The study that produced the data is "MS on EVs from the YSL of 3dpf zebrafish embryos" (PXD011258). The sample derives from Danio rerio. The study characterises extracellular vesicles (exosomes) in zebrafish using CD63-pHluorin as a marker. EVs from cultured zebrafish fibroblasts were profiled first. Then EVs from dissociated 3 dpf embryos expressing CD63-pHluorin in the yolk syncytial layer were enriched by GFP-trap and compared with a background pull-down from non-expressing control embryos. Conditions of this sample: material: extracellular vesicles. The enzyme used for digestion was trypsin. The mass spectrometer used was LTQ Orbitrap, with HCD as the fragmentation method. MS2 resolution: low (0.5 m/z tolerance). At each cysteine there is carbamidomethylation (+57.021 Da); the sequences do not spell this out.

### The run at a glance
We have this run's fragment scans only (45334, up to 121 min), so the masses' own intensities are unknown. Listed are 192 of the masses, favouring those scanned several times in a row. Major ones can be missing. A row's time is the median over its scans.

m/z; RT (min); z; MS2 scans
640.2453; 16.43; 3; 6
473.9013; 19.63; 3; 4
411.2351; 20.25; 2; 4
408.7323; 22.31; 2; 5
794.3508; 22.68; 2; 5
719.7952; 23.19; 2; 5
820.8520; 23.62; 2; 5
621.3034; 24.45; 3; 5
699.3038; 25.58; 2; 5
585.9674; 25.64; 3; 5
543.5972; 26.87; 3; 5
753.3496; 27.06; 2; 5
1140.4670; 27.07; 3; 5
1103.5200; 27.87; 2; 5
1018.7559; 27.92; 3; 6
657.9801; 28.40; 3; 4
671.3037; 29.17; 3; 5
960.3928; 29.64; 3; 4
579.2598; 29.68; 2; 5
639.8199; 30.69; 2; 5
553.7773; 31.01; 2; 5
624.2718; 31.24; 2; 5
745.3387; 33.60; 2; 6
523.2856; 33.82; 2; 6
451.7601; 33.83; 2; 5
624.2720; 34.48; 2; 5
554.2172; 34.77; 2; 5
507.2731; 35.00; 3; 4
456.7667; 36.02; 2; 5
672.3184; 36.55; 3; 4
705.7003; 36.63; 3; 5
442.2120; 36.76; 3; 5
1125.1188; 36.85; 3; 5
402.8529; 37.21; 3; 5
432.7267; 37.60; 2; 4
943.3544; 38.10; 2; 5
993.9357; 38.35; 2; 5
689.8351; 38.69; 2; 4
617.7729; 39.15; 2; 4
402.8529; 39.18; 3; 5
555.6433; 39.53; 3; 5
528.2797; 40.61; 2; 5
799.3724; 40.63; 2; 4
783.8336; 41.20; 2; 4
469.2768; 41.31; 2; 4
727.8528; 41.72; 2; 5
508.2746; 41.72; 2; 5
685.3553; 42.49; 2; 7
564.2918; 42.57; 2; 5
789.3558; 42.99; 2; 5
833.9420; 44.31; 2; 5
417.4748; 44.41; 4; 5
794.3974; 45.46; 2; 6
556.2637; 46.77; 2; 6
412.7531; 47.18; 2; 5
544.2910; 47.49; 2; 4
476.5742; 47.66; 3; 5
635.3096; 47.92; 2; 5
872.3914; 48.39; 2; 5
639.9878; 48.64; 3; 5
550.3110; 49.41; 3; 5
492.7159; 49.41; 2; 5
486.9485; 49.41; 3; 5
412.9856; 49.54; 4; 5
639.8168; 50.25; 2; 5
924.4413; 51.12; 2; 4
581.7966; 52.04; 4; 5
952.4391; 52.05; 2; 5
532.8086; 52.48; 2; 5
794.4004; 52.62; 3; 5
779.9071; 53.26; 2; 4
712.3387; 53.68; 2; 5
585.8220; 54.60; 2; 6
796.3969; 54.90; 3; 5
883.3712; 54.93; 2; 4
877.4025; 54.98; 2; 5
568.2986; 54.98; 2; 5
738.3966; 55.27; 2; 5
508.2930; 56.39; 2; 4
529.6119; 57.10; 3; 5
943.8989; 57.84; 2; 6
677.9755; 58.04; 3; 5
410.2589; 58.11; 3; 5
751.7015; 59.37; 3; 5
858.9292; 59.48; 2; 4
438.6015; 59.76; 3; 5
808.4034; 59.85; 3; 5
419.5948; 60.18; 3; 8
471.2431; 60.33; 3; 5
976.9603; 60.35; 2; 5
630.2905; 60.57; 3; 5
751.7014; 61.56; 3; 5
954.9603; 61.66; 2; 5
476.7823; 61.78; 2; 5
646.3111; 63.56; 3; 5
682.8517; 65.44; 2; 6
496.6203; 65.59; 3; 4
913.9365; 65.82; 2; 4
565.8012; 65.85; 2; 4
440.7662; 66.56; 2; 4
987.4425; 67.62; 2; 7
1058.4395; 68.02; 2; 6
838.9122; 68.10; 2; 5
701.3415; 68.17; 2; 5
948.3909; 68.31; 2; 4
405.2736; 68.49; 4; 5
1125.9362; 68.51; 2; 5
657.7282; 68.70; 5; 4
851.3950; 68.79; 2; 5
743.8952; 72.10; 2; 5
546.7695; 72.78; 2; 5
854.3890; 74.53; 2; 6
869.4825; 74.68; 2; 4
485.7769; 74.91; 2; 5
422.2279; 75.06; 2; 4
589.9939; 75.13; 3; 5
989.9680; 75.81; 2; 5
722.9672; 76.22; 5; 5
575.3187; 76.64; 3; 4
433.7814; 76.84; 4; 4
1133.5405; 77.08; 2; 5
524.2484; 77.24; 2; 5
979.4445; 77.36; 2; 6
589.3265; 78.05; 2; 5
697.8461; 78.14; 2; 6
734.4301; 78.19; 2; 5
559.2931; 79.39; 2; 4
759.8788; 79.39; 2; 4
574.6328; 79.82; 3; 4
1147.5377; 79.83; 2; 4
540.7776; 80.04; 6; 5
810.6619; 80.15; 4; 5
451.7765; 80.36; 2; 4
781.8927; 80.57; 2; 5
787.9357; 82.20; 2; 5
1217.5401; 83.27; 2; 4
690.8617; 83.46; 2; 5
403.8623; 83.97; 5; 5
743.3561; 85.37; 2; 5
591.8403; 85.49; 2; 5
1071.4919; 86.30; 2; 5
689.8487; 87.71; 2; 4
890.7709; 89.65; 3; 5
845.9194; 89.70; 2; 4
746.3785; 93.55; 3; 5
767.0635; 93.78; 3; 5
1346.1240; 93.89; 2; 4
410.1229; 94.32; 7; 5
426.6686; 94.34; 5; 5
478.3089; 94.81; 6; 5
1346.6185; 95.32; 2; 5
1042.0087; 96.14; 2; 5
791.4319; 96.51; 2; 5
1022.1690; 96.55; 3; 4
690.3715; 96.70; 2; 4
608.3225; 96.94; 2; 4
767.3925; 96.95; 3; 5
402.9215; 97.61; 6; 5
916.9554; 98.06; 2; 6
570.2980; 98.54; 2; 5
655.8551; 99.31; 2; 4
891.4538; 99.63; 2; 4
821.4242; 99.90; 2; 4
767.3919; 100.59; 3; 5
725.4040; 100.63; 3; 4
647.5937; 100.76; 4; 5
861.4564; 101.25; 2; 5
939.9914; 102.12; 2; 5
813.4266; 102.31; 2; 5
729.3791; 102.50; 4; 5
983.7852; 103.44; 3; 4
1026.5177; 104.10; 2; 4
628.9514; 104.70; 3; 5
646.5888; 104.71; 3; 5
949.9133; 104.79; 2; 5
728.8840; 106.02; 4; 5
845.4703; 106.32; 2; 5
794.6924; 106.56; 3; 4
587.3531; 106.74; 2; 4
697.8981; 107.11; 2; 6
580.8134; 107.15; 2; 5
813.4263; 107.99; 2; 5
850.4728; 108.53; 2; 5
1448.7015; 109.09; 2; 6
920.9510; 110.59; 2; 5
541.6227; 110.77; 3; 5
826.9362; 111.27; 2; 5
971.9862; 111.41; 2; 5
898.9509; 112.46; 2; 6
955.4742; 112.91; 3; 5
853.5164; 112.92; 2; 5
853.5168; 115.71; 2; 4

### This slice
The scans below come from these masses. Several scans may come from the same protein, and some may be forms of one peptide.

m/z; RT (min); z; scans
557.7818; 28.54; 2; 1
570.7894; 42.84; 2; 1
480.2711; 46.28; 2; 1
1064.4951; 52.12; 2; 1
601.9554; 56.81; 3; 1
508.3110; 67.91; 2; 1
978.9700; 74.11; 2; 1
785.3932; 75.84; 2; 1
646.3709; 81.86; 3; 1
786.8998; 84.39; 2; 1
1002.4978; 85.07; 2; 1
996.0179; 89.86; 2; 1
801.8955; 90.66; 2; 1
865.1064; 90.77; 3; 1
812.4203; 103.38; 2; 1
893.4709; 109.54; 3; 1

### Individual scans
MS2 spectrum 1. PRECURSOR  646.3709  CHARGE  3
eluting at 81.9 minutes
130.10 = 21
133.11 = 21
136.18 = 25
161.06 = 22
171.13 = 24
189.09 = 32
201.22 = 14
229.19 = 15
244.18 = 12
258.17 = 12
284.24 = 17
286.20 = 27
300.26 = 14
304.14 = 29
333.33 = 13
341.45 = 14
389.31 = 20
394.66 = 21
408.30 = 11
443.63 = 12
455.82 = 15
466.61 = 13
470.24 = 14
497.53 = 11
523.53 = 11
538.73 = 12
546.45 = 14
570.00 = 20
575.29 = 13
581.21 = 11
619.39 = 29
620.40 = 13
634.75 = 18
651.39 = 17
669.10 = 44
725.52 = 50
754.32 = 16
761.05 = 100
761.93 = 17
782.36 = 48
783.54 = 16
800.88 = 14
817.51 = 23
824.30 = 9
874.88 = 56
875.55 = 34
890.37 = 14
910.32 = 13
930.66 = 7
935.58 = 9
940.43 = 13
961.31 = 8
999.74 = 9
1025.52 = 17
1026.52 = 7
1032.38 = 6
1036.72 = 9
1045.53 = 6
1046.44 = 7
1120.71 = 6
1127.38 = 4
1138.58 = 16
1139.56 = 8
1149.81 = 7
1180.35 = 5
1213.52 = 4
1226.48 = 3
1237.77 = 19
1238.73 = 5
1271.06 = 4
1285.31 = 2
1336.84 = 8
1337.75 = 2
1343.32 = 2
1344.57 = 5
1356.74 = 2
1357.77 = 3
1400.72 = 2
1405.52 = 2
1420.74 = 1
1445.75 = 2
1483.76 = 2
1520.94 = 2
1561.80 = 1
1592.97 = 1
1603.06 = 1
What each peak is: y1-NH3 (130.10); a2 (161.06); b2-H2O (171.13); b2 (189.09); y2-NH3 (229.19); b3-H2O (286.20); b3 (304.14); y3 (333.33); y9++ (455.82); b5-H2O (470.24); y12++ (619.39); y13++ (669.10); y14++ (725.52); y15++ (761.05); y8 (782.36); y8 isotope (783.54); y16++ (817.51); y17++ (874.88); y10 (1025.52); y10 isotope (1026.52); y11-H2O (1120.71); y11 (1138.58); y11 isotope (1139.56); y12 (1237.77); y12 isotope (1238.73); y13 (1336.84); y13 isotope (1337.75); y15 (1520.94)
Peptide: STDIAIVVLDKPSPPASVK - confident, 99%
Protein: Titin isoform X1 (ttn.1, A0AC58GHJ4)

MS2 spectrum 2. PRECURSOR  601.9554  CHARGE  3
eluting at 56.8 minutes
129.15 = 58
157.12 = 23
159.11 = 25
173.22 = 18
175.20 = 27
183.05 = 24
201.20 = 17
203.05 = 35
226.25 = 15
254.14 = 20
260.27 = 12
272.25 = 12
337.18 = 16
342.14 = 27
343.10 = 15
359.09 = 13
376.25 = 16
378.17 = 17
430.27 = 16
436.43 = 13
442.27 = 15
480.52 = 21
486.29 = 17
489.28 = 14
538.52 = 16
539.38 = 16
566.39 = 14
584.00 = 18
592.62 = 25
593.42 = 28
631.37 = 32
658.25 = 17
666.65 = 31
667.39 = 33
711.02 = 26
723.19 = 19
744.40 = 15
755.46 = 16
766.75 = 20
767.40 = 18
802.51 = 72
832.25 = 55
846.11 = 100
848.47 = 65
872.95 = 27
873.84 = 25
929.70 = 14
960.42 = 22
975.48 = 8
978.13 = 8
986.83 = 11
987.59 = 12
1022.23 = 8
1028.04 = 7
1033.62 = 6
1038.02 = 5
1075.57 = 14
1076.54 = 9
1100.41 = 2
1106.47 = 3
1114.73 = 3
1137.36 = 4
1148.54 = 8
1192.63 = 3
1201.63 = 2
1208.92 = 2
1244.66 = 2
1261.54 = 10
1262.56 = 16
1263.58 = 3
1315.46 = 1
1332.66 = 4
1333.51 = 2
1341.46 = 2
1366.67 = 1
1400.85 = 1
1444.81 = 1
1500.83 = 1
What each peak is: y1-H2O (157.12); Imm-W (159.11); a2 (173.22); y1 (175.20); b2-H2O (183.05); b2 (201.20); b3-H2O (254.14); b3 or b6++ (272.25); y4 (376.25); y9++ (480.52); y10++ (538.52); y11++ (631.37); y12++ (666.65); y13++ (723.19); y14++ (766.75); y15++ (802.51); y8 (832.25); y16++ (846.11); y9 (960.42); y10 (1075.57); y10 isotope (1076.54); y11 (1261.54); y12 (1332.66); y12 isotope (1333.51)
Peptide: ISASLAWDKPEDDGGSR - confident, 99%
Protein: Titin isoform X1 (ttn.1, A0AC58GHJ4)

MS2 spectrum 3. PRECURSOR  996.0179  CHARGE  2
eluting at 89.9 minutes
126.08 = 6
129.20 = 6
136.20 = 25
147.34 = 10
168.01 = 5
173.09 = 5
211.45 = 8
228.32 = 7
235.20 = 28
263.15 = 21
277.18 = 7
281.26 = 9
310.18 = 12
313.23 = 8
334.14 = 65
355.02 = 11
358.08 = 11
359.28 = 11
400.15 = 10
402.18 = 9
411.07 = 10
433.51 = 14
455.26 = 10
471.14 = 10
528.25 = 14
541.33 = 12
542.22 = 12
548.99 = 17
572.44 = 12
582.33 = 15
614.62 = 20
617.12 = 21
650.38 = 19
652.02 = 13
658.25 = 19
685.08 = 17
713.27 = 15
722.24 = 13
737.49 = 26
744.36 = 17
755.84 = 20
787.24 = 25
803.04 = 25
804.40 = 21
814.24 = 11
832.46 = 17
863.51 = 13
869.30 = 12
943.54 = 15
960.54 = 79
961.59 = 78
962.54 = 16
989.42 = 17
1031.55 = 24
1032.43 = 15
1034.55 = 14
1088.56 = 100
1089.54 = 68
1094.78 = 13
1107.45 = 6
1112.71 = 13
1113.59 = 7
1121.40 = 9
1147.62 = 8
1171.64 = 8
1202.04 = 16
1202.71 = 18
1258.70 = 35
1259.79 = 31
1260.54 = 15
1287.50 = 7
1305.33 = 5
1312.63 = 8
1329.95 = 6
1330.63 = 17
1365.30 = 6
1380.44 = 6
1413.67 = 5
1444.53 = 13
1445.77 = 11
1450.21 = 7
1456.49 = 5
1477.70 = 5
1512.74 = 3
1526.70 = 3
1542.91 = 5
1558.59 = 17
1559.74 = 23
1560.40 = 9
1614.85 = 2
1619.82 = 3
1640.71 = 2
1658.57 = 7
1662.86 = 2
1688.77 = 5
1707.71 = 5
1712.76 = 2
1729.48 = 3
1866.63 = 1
What each peak is: y1-H2O (129.20); Imm-Y (136.20); a2 (235.20); b2 (263.15); y3-H2O (313.23); b3 (334.14); y8 (863.51); y9-NH3 or b10-NH3 (943.54); y9 (960.54); y10 or b11 (1031.55); y11 (1088.56); y11 isotope (1089.54); y13 (1258.70); y13 isotope (1259.79); b14-NH3 (1312.63); b16-NH3 (1512.74)
Peptide: VYAVNDAGIGAPSNISMAIK - confident, 99%
Protein: Titin isoform X1 (ttn.1, A0AC58GHJ4)

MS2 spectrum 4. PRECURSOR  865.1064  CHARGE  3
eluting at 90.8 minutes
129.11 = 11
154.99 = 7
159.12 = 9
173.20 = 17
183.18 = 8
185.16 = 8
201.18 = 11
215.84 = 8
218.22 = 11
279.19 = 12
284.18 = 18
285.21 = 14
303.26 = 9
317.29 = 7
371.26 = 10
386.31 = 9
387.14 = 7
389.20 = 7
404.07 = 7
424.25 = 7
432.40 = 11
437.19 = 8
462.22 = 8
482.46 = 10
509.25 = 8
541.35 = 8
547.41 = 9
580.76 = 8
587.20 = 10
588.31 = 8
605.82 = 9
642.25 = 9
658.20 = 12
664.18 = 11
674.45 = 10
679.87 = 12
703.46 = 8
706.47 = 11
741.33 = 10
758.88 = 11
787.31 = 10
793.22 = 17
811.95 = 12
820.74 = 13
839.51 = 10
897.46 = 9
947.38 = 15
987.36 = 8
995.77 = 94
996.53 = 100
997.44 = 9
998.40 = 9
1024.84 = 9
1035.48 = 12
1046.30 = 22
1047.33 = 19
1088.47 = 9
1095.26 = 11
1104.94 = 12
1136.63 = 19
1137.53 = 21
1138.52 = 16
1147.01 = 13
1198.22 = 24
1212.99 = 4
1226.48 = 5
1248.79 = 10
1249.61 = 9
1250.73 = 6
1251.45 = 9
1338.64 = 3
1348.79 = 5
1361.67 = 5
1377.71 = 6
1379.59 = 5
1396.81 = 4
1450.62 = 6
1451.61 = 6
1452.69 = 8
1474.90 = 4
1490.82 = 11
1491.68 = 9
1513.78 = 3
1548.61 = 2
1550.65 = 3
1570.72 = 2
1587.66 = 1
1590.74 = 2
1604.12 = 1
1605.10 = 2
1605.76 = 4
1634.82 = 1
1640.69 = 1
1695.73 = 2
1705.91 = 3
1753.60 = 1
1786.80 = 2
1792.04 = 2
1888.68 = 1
What each peak is: y1-H2O (129.11); y3++ (159.12); a2 (173.20); b2-H2O (183.18); b2 (201.18); b3-H2O (284.18); y3 (317.29); b4-H2O (371.26); b4 (389.20); y4 (432.40); y5 (547.41); y18+++ or b13-H2O++ (664.18); y17++ (947.38); y18++ (995.77); y9 (1035.48); y19++ (1046.30); y10 (1136.63); y21++ (1147.01); y12 (1377.71); y13 (1490.82); y13 isotope (1491.68); y16 (1792.04)
Peptide: VTTSNTPTSTILQITEACKDDLGK - confident, 99%
Protein: Titin isoform X1 (ttn.1, A0AC58GHJ4)

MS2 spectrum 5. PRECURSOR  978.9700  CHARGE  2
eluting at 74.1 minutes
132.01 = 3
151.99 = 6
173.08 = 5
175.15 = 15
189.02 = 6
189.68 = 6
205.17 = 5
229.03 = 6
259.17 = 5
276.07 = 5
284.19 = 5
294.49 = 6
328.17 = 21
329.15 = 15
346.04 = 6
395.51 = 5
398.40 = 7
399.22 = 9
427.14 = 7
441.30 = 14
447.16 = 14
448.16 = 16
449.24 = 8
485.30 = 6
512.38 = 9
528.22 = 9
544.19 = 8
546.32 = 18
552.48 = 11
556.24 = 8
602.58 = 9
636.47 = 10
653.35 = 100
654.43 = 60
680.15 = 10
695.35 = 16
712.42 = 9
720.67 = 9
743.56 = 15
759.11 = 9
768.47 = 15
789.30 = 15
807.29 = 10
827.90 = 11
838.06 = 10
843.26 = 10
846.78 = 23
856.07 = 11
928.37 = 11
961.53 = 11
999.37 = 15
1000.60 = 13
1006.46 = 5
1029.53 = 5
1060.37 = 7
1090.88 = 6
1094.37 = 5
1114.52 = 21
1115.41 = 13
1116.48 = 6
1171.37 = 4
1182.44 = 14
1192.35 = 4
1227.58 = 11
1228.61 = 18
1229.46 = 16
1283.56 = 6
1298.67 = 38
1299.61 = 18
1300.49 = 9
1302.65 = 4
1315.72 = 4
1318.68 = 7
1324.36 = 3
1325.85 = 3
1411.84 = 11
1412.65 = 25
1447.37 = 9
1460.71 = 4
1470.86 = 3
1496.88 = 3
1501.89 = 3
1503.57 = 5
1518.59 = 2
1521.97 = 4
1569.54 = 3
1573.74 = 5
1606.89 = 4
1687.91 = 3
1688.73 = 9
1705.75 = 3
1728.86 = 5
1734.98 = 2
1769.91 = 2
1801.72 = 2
What each peak is: y1 (175.15); b2 (189.02); y4-H2O (441.30); b4 (447.16); b5-H2O (528.22); b5 (546.32); y5 (556.24); y6-NH3 (636.47); y6 (653.35); b7-H2O (712.42); y7 (768.47); y8 (928.37); y9 (999.37); b10 (1029.53); y10 (1114.52); y10 isotope (1115.41); y11 (1227.58); y12 (1298.67); y12 isotope (1299.61); y13 (1411.84)
Peptide: TSEEVLAIDACDPPANVR - confident, 99%
Protein: Titin isoform X1 (ttn.1, A0AC58GHJ4)

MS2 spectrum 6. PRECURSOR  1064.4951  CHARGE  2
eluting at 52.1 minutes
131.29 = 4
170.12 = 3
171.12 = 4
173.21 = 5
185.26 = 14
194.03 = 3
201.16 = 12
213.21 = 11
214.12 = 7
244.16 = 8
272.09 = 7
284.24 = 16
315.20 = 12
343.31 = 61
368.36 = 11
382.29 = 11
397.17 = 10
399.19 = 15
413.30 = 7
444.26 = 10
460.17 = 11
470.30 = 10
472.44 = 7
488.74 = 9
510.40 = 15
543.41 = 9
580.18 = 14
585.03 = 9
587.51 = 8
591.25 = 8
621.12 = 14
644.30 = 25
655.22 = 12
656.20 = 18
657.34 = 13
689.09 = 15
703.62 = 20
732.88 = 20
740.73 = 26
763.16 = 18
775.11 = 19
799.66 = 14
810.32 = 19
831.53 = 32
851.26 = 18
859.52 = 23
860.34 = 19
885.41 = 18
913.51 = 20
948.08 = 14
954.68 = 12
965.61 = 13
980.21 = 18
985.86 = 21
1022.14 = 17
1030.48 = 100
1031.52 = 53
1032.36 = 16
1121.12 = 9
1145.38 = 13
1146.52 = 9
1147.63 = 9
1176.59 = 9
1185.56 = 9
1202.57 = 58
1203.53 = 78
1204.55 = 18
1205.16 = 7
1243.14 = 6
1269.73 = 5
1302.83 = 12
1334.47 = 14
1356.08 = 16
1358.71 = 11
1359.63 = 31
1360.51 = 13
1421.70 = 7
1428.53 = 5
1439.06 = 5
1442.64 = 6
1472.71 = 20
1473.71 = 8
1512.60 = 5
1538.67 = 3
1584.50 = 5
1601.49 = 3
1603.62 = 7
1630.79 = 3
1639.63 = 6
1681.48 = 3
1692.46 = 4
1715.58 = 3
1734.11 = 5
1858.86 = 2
What each peak is: a2 (185.26); b2 (213.21); b3 (284.24); y3 (343.31); b4 (413.30); y4 (472.44); b5-NH3 (510.40); y5 (543.41); y6 (644.30); b6 (656.20); b8-NH3 (810.32); y9 (1030.48); y9 isotope (1031.52); y10 (1145.38); y10 isotope (1146.52); y11-NH3 (1185.56); y11 (1202.57); y13 (1358.71); y14 (1472.71); y14 isotope (1473.71); b16-NH3 (1639.63)
Peptide: VLAENENGVGDPCETAEPVK - confident, 99%
Protein: Titin isoform X1 (ttn.1, A0AC58GHJ4)

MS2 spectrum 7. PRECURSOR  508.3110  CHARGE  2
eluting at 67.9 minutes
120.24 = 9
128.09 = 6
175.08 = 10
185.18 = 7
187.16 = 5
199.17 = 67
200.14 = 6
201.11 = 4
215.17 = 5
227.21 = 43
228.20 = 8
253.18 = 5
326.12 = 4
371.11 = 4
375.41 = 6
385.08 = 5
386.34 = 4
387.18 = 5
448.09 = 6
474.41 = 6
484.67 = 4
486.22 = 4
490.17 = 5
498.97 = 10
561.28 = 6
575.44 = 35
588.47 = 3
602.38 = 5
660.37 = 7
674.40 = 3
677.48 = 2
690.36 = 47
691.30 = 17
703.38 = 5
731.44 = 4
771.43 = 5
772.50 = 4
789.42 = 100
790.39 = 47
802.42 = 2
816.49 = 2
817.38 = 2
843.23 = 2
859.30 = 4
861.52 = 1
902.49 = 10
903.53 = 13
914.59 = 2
What each peak is: y1 (175.08); a2 (199.17); b2 (227.21); b3 (326.12); y4 (474.41); precursor-H2O++ (498.97); y5 (575.44); y6 (690.36); y6 isotope (691.30); y7-H2O (771.43); y7 (789.42); y7 isotope (790.39); y8 (902.49)
Peptide: LLVDTVTVR - confident, 99%
Protein: Titin isoform X1 (ttn.1, A0AC58GHJ4)

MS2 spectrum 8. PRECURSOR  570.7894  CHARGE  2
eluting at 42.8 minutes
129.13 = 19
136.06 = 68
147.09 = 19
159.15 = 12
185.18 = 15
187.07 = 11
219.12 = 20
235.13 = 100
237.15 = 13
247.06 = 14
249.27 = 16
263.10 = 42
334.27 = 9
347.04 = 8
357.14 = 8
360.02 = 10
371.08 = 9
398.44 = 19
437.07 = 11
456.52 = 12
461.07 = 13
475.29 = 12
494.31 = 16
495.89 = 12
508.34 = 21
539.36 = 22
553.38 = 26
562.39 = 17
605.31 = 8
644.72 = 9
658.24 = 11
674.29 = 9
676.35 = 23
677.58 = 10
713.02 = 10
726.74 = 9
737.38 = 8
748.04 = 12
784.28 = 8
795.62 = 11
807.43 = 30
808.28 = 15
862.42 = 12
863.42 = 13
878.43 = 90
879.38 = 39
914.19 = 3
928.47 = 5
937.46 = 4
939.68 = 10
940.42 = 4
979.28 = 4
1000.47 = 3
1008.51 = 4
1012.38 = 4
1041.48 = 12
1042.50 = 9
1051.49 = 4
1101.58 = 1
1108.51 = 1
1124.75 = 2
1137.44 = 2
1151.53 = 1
What each peak is: y1-H2O (129.13); Imm-Y (136.06); y1 (147.09); a2 (235.13); b2 (263.10); b3 (334.27); y5 (475.29); y7 (676.35); b7 (737.38); y8 (807.43); y8 isotope (808.28); y9 (878.43); y9 isotope (879.38); y10 (1041.48); y10 isotope (1042.50)
Peptide: VYAMNSAGLSK - confident, 99%
Protein: Titin isoform X1 (ttn.1, A0AC58GHJ4)

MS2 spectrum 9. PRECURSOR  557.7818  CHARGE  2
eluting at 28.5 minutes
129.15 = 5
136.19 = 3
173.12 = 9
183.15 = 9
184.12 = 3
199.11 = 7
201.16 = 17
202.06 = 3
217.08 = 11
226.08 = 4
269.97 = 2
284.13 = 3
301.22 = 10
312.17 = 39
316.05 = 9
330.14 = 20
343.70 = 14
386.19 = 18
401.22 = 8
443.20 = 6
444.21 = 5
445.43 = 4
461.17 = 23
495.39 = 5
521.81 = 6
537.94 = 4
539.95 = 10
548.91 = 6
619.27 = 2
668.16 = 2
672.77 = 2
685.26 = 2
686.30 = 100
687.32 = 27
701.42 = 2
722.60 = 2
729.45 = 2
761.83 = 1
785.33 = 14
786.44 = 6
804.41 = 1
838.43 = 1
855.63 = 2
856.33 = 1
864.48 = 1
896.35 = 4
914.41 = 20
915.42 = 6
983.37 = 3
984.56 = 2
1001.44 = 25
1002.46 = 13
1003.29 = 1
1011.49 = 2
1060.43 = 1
What each peak is: y1-H2O (129.15); a2 (173.12); b2-H2O (183.15); b2 (201.16); y3-NH3 (284.13); y3 (301.22); b3-H2O (312.17); b3 (330.14); y6++ (343.70); a4 (401.22); y4-H2O (443.20); y4 (461.17); precursor-H2O++ (548.91); y6 (686.30); y6 isotope (687.32); y7 (785.33); y8-H2O (896.35); y8 (914.41); y8 isotope (915.42); y9-H2O (983.37); y9-H2O isotope (984.56); y9 (1001.44); y9 isotope (1002.46)
Peptide: ISEVPQCPGK - confident, 99%
Protein: Titin isoform X1 (ttn.1, A0AC58GHJ4)

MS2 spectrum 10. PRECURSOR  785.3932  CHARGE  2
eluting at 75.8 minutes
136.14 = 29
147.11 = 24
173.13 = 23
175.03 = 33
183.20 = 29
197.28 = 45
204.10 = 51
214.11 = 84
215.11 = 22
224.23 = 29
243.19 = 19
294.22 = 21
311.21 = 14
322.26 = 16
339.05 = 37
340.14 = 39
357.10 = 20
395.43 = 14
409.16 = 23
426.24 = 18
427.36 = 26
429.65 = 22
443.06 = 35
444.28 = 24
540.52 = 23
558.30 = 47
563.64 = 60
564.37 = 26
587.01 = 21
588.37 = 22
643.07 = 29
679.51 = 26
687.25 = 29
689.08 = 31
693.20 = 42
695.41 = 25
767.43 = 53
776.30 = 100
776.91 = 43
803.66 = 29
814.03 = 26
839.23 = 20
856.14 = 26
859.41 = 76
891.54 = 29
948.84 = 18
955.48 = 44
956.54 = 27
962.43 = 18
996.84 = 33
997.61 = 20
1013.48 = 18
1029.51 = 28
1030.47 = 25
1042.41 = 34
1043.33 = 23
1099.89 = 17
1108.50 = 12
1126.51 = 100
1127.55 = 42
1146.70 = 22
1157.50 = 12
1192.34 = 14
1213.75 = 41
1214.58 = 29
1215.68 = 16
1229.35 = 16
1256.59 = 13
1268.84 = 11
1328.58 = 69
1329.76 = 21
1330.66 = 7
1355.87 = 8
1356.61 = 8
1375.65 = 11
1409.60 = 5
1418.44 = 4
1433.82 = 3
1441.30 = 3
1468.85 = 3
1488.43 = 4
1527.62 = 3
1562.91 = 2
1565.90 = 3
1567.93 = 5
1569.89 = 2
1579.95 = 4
What each peak is: Imm-Y (136.14); y1 (147.11); a2 (214.11); b2-H2O (224.23); y2 (294.22); b3-H2O (339.05); b3-NH3 (340.14); b3 (357.10); b4-H2O (426.24); y4 (558.30); y10++ (563.64); y5 (687.25); precursor-H2O++ (776.30); y7 (859.41); y8-NH3 (955.48); y8-NH3 isotope (956.54); y9 (1029.51); y10-H2O (1108.50); y10 (1126.51); y10 isotope (1127.55); b11-H2O (1157.50); y11 (1213.75); y11 isotope (1214.58); y12 (1328.58); y12 isotope (1329.76)
Peptide: QIDSPGITAEYTFK - confident, 99%
Protein: Titin isoform X1 (ttn.1, A0AC58GHJ4)

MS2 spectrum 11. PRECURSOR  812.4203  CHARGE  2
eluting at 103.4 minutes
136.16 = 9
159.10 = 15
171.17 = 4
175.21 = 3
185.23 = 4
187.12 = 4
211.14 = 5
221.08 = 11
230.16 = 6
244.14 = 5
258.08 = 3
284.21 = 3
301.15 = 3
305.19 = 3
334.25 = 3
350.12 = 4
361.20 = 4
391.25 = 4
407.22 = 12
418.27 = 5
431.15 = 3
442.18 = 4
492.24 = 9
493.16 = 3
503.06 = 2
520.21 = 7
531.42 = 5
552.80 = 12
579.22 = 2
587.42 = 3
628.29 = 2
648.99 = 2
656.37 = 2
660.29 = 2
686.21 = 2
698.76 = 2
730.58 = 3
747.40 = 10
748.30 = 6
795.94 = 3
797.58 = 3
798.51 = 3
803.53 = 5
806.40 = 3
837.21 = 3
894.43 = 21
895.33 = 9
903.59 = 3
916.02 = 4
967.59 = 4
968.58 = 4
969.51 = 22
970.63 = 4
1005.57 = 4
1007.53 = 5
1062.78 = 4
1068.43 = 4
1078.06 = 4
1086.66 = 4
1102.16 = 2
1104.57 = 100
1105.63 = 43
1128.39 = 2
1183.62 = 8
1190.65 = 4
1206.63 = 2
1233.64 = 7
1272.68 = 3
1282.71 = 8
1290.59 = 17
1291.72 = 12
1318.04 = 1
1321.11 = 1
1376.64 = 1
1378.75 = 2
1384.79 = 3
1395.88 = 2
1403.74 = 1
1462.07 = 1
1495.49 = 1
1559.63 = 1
What each peak is: y1 (175.21); b2 (221.08); b3 (334.25); b4 (391.25); y4-H2O (442.18); a5 (492.24); b5 (520.21); y5 (531.42); y10++ (552.80); y6 (660.29); y7 (747.40); precursor-H2O++ (803.53); y8 (894.43); y8 isotope (895.33); y9 (1007.53); y10-H2O (1086.66); y10 (1104.57); y10 isotope (1105.63); y11 (1233.64); y12-H2O (1272.68); y12 (1290.59); y12 isotope (1291.72); b13 (1378.75); y13 (1403.74)
Peptide: YGIGEPLFSEAITAR - confident, 99%
Protein: Titin isoform X1 (ttn.1, A0AC58GHJ4)

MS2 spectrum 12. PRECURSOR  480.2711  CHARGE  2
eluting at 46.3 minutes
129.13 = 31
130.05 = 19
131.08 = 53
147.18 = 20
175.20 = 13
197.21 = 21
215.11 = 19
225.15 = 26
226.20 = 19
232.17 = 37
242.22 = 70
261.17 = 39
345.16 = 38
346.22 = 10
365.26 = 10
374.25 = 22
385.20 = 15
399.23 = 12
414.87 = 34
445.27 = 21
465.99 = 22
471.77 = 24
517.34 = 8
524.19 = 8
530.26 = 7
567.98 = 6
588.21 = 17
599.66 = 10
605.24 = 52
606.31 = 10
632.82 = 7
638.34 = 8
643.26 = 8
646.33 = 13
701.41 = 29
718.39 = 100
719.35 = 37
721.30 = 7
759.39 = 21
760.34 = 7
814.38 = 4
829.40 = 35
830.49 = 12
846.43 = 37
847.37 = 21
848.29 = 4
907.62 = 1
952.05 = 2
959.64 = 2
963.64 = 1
What each peak is: y1-H2O (129.13); y1 (147.18); b2-NH3 (225.15); b2 (242.22); y2 (261.17); y3 (374.25); y4 (445.27); y5-NH3 (588.21); y5 (605.24); y5 isotope (606.31); y6-NH3 (701.41); y6 (718.39); y6 isotope (719.35); y7-NH3 (829.40); y7-NH3 isotope (830.49); y7 (846.43); y7 isotope (847.37)
Peptide: IQICAINK - confident, 99%
Protein: Titin isoform X1 (ttn.1, A0AC58GHJ4)

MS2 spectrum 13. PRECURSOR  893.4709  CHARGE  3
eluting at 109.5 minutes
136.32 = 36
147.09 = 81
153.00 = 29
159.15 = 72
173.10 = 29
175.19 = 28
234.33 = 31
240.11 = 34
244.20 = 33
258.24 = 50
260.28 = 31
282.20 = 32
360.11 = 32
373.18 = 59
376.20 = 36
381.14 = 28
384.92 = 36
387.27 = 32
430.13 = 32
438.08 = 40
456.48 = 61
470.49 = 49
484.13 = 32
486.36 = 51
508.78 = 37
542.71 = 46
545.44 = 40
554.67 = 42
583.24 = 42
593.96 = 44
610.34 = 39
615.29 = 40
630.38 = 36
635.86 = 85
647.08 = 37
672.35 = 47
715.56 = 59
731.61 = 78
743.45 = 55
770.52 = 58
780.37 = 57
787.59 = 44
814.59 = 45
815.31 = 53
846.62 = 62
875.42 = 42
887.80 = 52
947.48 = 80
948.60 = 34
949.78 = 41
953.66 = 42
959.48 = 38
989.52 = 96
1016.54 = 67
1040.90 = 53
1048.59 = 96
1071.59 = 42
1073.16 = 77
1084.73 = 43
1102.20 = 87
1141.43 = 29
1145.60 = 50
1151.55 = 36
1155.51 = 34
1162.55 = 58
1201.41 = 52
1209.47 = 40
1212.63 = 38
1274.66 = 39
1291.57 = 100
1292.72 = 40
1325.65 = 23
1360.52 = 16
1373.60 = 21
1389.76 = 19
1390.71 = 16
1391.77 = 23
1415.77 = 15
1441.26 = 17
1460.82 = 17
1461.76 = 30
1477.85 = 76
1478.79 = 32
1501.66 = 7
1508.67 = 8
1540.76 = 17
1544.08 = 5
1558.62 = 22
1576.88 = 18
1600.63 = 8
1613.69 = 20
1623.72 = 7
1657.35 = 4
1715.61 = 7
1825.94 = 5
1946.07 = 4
What each peak is: y1 (147.09); y2 (260.28); y3 or b3 (373.18); y4 (486.36); b5 (615.29); y7 (731.61); b7 (815.31); y8 (846.62); precursor-H2O+++ (887.80); y9 (947.48); y9 isotope (948.60); b9 (989.52); y10 (1048.59); y11 (1162.55); y12 (1291.57); y12 isotope (1292.72); y13-NH3 (1373.60); y14-NH3 (1460.82); y14 (1477.85); y14 isotope (1478.79); y15 (1576.88); b15-NH3 (1613.69)
Peptide: DEKELVTSSIVSVENTTDSSAILIK - confident, 99%
Protein: Titin isoform X1 (ttn.1, A0AC58GHJ4)

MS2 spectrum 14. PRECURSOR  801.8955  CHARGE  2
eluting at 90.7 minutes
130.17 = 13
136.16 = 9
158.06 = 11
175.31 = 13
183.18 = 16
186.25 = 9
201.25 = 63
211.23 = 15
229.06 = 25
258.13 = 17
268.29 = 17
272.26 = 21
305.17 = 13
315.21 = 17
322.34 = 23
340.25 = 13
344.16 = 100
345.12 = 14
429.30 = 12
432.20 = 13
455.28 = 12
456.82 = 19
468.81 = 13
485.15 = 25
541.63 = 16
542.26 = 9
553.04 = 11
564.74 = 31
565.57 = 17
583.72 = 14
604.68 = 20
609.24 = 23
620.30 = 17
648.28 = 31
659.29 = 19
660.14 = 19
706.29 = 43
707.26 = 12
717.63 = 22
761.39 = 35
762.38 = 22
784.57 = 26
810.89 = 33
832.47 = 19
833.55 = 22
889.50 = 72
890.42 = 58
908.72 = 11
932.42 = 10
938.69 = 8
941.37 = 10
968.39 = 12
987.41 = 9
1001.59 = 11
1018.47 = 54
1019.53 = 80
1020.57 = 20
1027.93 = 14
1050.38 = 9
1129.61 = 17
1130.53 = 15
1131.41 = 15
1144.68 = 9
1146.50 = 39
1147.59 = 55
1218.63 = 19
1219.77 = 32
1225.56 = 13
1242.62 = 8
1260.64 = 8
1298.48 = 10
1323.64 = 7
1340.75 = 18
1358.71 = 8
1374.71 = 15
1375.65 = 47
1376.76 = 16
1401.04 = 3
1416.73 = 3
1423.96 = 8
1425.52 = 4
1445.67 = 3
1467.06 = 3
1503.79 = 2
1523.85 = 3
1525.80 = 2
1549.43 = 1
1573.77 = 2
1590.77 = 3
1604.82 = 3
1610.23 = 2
What each peak is: Imm-Y (136.16); y1-NH3 (158.06); a2 (201.25); b2 (229.06); y2-NH3 (305.17); b3 (344.16); a4 (429.30); y3 (485.15); y9-H2O++ (564.74); y4 (648.28); y5 (761.39); y5 isotope (762.38); y6 (832.47); y7 (889.50); y8 (1018.47); y9 (1146.50); y10-NH3 (1242.62); y11 (1374.71); y12 (1503.79)
Peptide: VEDLQEGAIYYFR - confident, 99%
Protein: Titin isoform X1 (ttn.1, A0AC58GHJ4)

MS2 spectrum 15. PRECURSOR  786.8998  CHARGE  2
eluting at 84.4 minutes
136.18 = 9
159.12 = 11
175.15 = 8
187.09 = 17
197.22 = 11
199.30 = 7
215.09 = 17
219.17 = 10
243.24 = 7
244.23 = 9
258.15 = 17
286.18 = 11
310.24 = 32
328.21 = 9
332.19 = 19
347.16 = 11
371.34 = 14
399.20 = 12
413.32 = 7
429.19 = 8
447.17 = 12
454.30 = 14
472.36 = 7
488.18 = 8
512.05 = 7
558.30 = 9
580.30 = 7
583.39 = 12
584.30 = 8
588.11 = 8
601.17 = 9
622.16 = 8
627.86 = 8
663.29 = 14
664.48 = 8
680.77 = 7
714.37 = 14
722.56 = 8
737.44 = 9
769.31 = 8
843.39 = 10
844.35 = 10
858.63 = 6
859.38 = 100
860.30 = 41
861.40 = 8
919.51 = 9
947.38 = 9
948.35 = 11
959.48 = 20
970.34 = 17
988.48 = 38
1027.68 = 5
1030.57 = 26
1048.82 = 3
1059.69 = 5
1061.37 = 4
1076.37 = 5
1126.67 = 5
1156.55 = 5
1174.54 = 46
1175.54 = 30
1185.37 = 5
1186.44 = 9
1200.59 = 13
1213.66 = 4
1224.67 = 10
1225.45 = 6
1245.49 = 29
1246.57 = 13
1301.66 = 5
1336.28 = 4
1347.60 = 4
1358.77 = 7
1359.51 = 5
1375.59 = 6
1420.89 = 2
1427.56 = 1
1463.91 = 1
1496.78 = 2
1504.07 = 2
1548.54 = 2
What each peak is: Imm-W (159.12); a2 (187.09); b2-H2O (197.22); b2 (215.09); y3-NH3 (258.15); b3-H2O (310.24); b3 (328.21); y4 (332.19); a4 (371.34); b4 (399.20); y5-H2O (429.19); y5 (447.17); y7 (663.29); y7 isotope (664.48); b6 (714.37); y9 (859.38); y9 isotope (860.30); y10-H2O (970.34); y10 (988.48); b10 (1126.67); y11-H2O (1156.55); y11 (1174.54); y11 isotope (1175.54); a11 (1213.66); y12 (1245.49); y12 isotope (1246.57); y13 (1358.77)
Peptide: ITIAWEPVTDDGGAK - confident, 99%
Protein: Titin isoform X1 (ttn.1, A0AC58GHJ4)

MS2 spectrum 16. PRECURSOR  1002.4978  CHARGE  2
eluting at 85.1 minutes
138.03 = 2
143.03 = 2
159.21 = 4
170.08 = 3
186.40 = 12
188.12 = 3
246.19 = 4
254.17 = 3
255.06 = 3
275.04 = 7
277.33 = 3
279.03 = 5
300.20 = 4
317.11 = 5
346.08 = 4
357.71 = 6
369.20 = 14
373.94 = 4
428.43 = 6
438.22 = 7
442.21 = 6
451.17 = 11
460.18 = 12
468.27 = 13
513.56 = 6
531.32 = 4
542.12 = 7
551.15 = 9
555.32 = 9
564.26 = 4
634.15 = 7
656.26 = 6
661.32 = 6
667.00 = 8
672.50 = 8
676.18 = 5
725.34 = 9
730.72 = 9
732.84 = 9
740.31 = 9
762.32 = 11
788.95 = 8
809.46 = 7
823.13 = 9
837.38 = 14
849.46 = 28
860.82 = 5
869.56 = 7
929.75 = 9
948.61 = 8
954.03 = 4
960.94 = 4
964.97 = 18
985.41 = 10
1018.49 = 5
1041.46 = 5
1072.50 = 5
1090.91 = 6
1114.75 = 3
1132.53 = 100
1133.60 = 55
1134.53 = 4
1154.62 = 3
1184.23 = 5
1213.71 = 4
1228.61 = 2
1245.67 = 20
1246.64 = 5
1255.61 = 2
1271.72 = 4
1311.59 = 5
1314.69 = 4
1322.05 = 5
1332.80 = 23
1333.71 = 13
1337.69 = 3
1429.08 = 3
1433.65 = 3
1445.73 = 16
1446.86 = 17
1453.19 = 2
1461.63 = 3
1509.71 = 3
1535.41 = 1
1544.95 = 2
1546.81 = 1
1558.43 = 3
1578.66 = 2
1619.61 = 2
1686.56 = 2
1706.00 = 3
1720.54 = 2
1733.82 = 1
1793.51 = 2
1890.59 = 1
What each peak is: b2 (186.40); b3 (300.20); b4-H2O (442.21); b4 (460.18); a5 (531.32); b5-NH3 (542.12); y6 (661.32); y13++ (667.00); b6 (672.50); y7 (762.32); y8 (849.46); y9 (948.61); y10-NH3 (1018.49); y11 (1132.53); y11 isotope (1133.60); y12-NH3 (1228.61); y12 (1245.67); y12 isotope (1246.64); y13-H2O (1314.69); y13 (1332.80); y13 isotope (1333.71); y14 (1445.73); y14 isotope (1446.86); y15 (1544.95)
Peptide: NANCVLSLPSVSTGPVTCK - confident, 99%
Protein: Titin isoform X1 (ttn.1, A0AC58GHJ4)

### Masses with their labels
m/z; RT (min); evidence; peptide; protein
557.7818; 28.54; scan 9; ISEVPQCPGK; ttn.1
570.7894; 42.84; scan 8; VYAMNSAGLSK; ttn.1
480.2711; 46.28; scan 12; IQICAINK; ttn.1
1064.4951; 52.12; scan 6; VLAENENGVGDPCETAEPVK; ttn.1
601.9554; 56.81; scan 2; ISASLAWDKPEDDGGSR; ttn.1
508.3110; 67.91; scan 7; LLVDTVTVR; ttn.1
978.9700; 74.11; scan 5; TSEEVLAIDACDPPANVR; ttn.1
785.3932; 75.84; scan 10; QIDSPGITAEYTFK; ttn.1
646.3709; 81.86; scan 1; STDIAIVVLDKPSPPASVK; ttn.1
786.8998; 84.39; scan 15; ITIAWEPVTDDGGAK; ttn.1
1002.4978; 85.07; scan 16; NANCVLSLPSVSTGPVTCK; ttn.1
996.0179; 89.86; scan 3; VYAVNDAGIGAPSNISMAIK; ttn.1
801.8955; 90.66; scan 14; VEDLQEGAIYYFR; ttn.1
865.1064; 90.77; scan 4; VTTSNTPTSTILQITEACKDDLGK; ttn.1
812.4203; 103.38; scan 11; YGIGEPLFSEAITAR; ttn.1
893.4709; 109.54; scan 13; DEKELVTSSIVSVENTTDSSAILIK; ttn.1

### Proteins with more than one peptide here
- Scans 1, 2, 3, 4, 5, 6, 7, 8, 9, 10, 11, 12, 13, 14, 15 and 16: 16 peptides of Titin isoform X1 (ttn.1, A0AC58GHJ4). These scans cover residues 17471-17480, 18337-18344, 18571-18587, 18702-18725, 19225-19239, 19820-19838, 19915-19928, 20681-20693, 21101-21118, 21252-21276, 21326-21340, 21782-21801, 22569-22588, 23257-23267, 23362-23380 and 23394-23402 of its 27553 residues.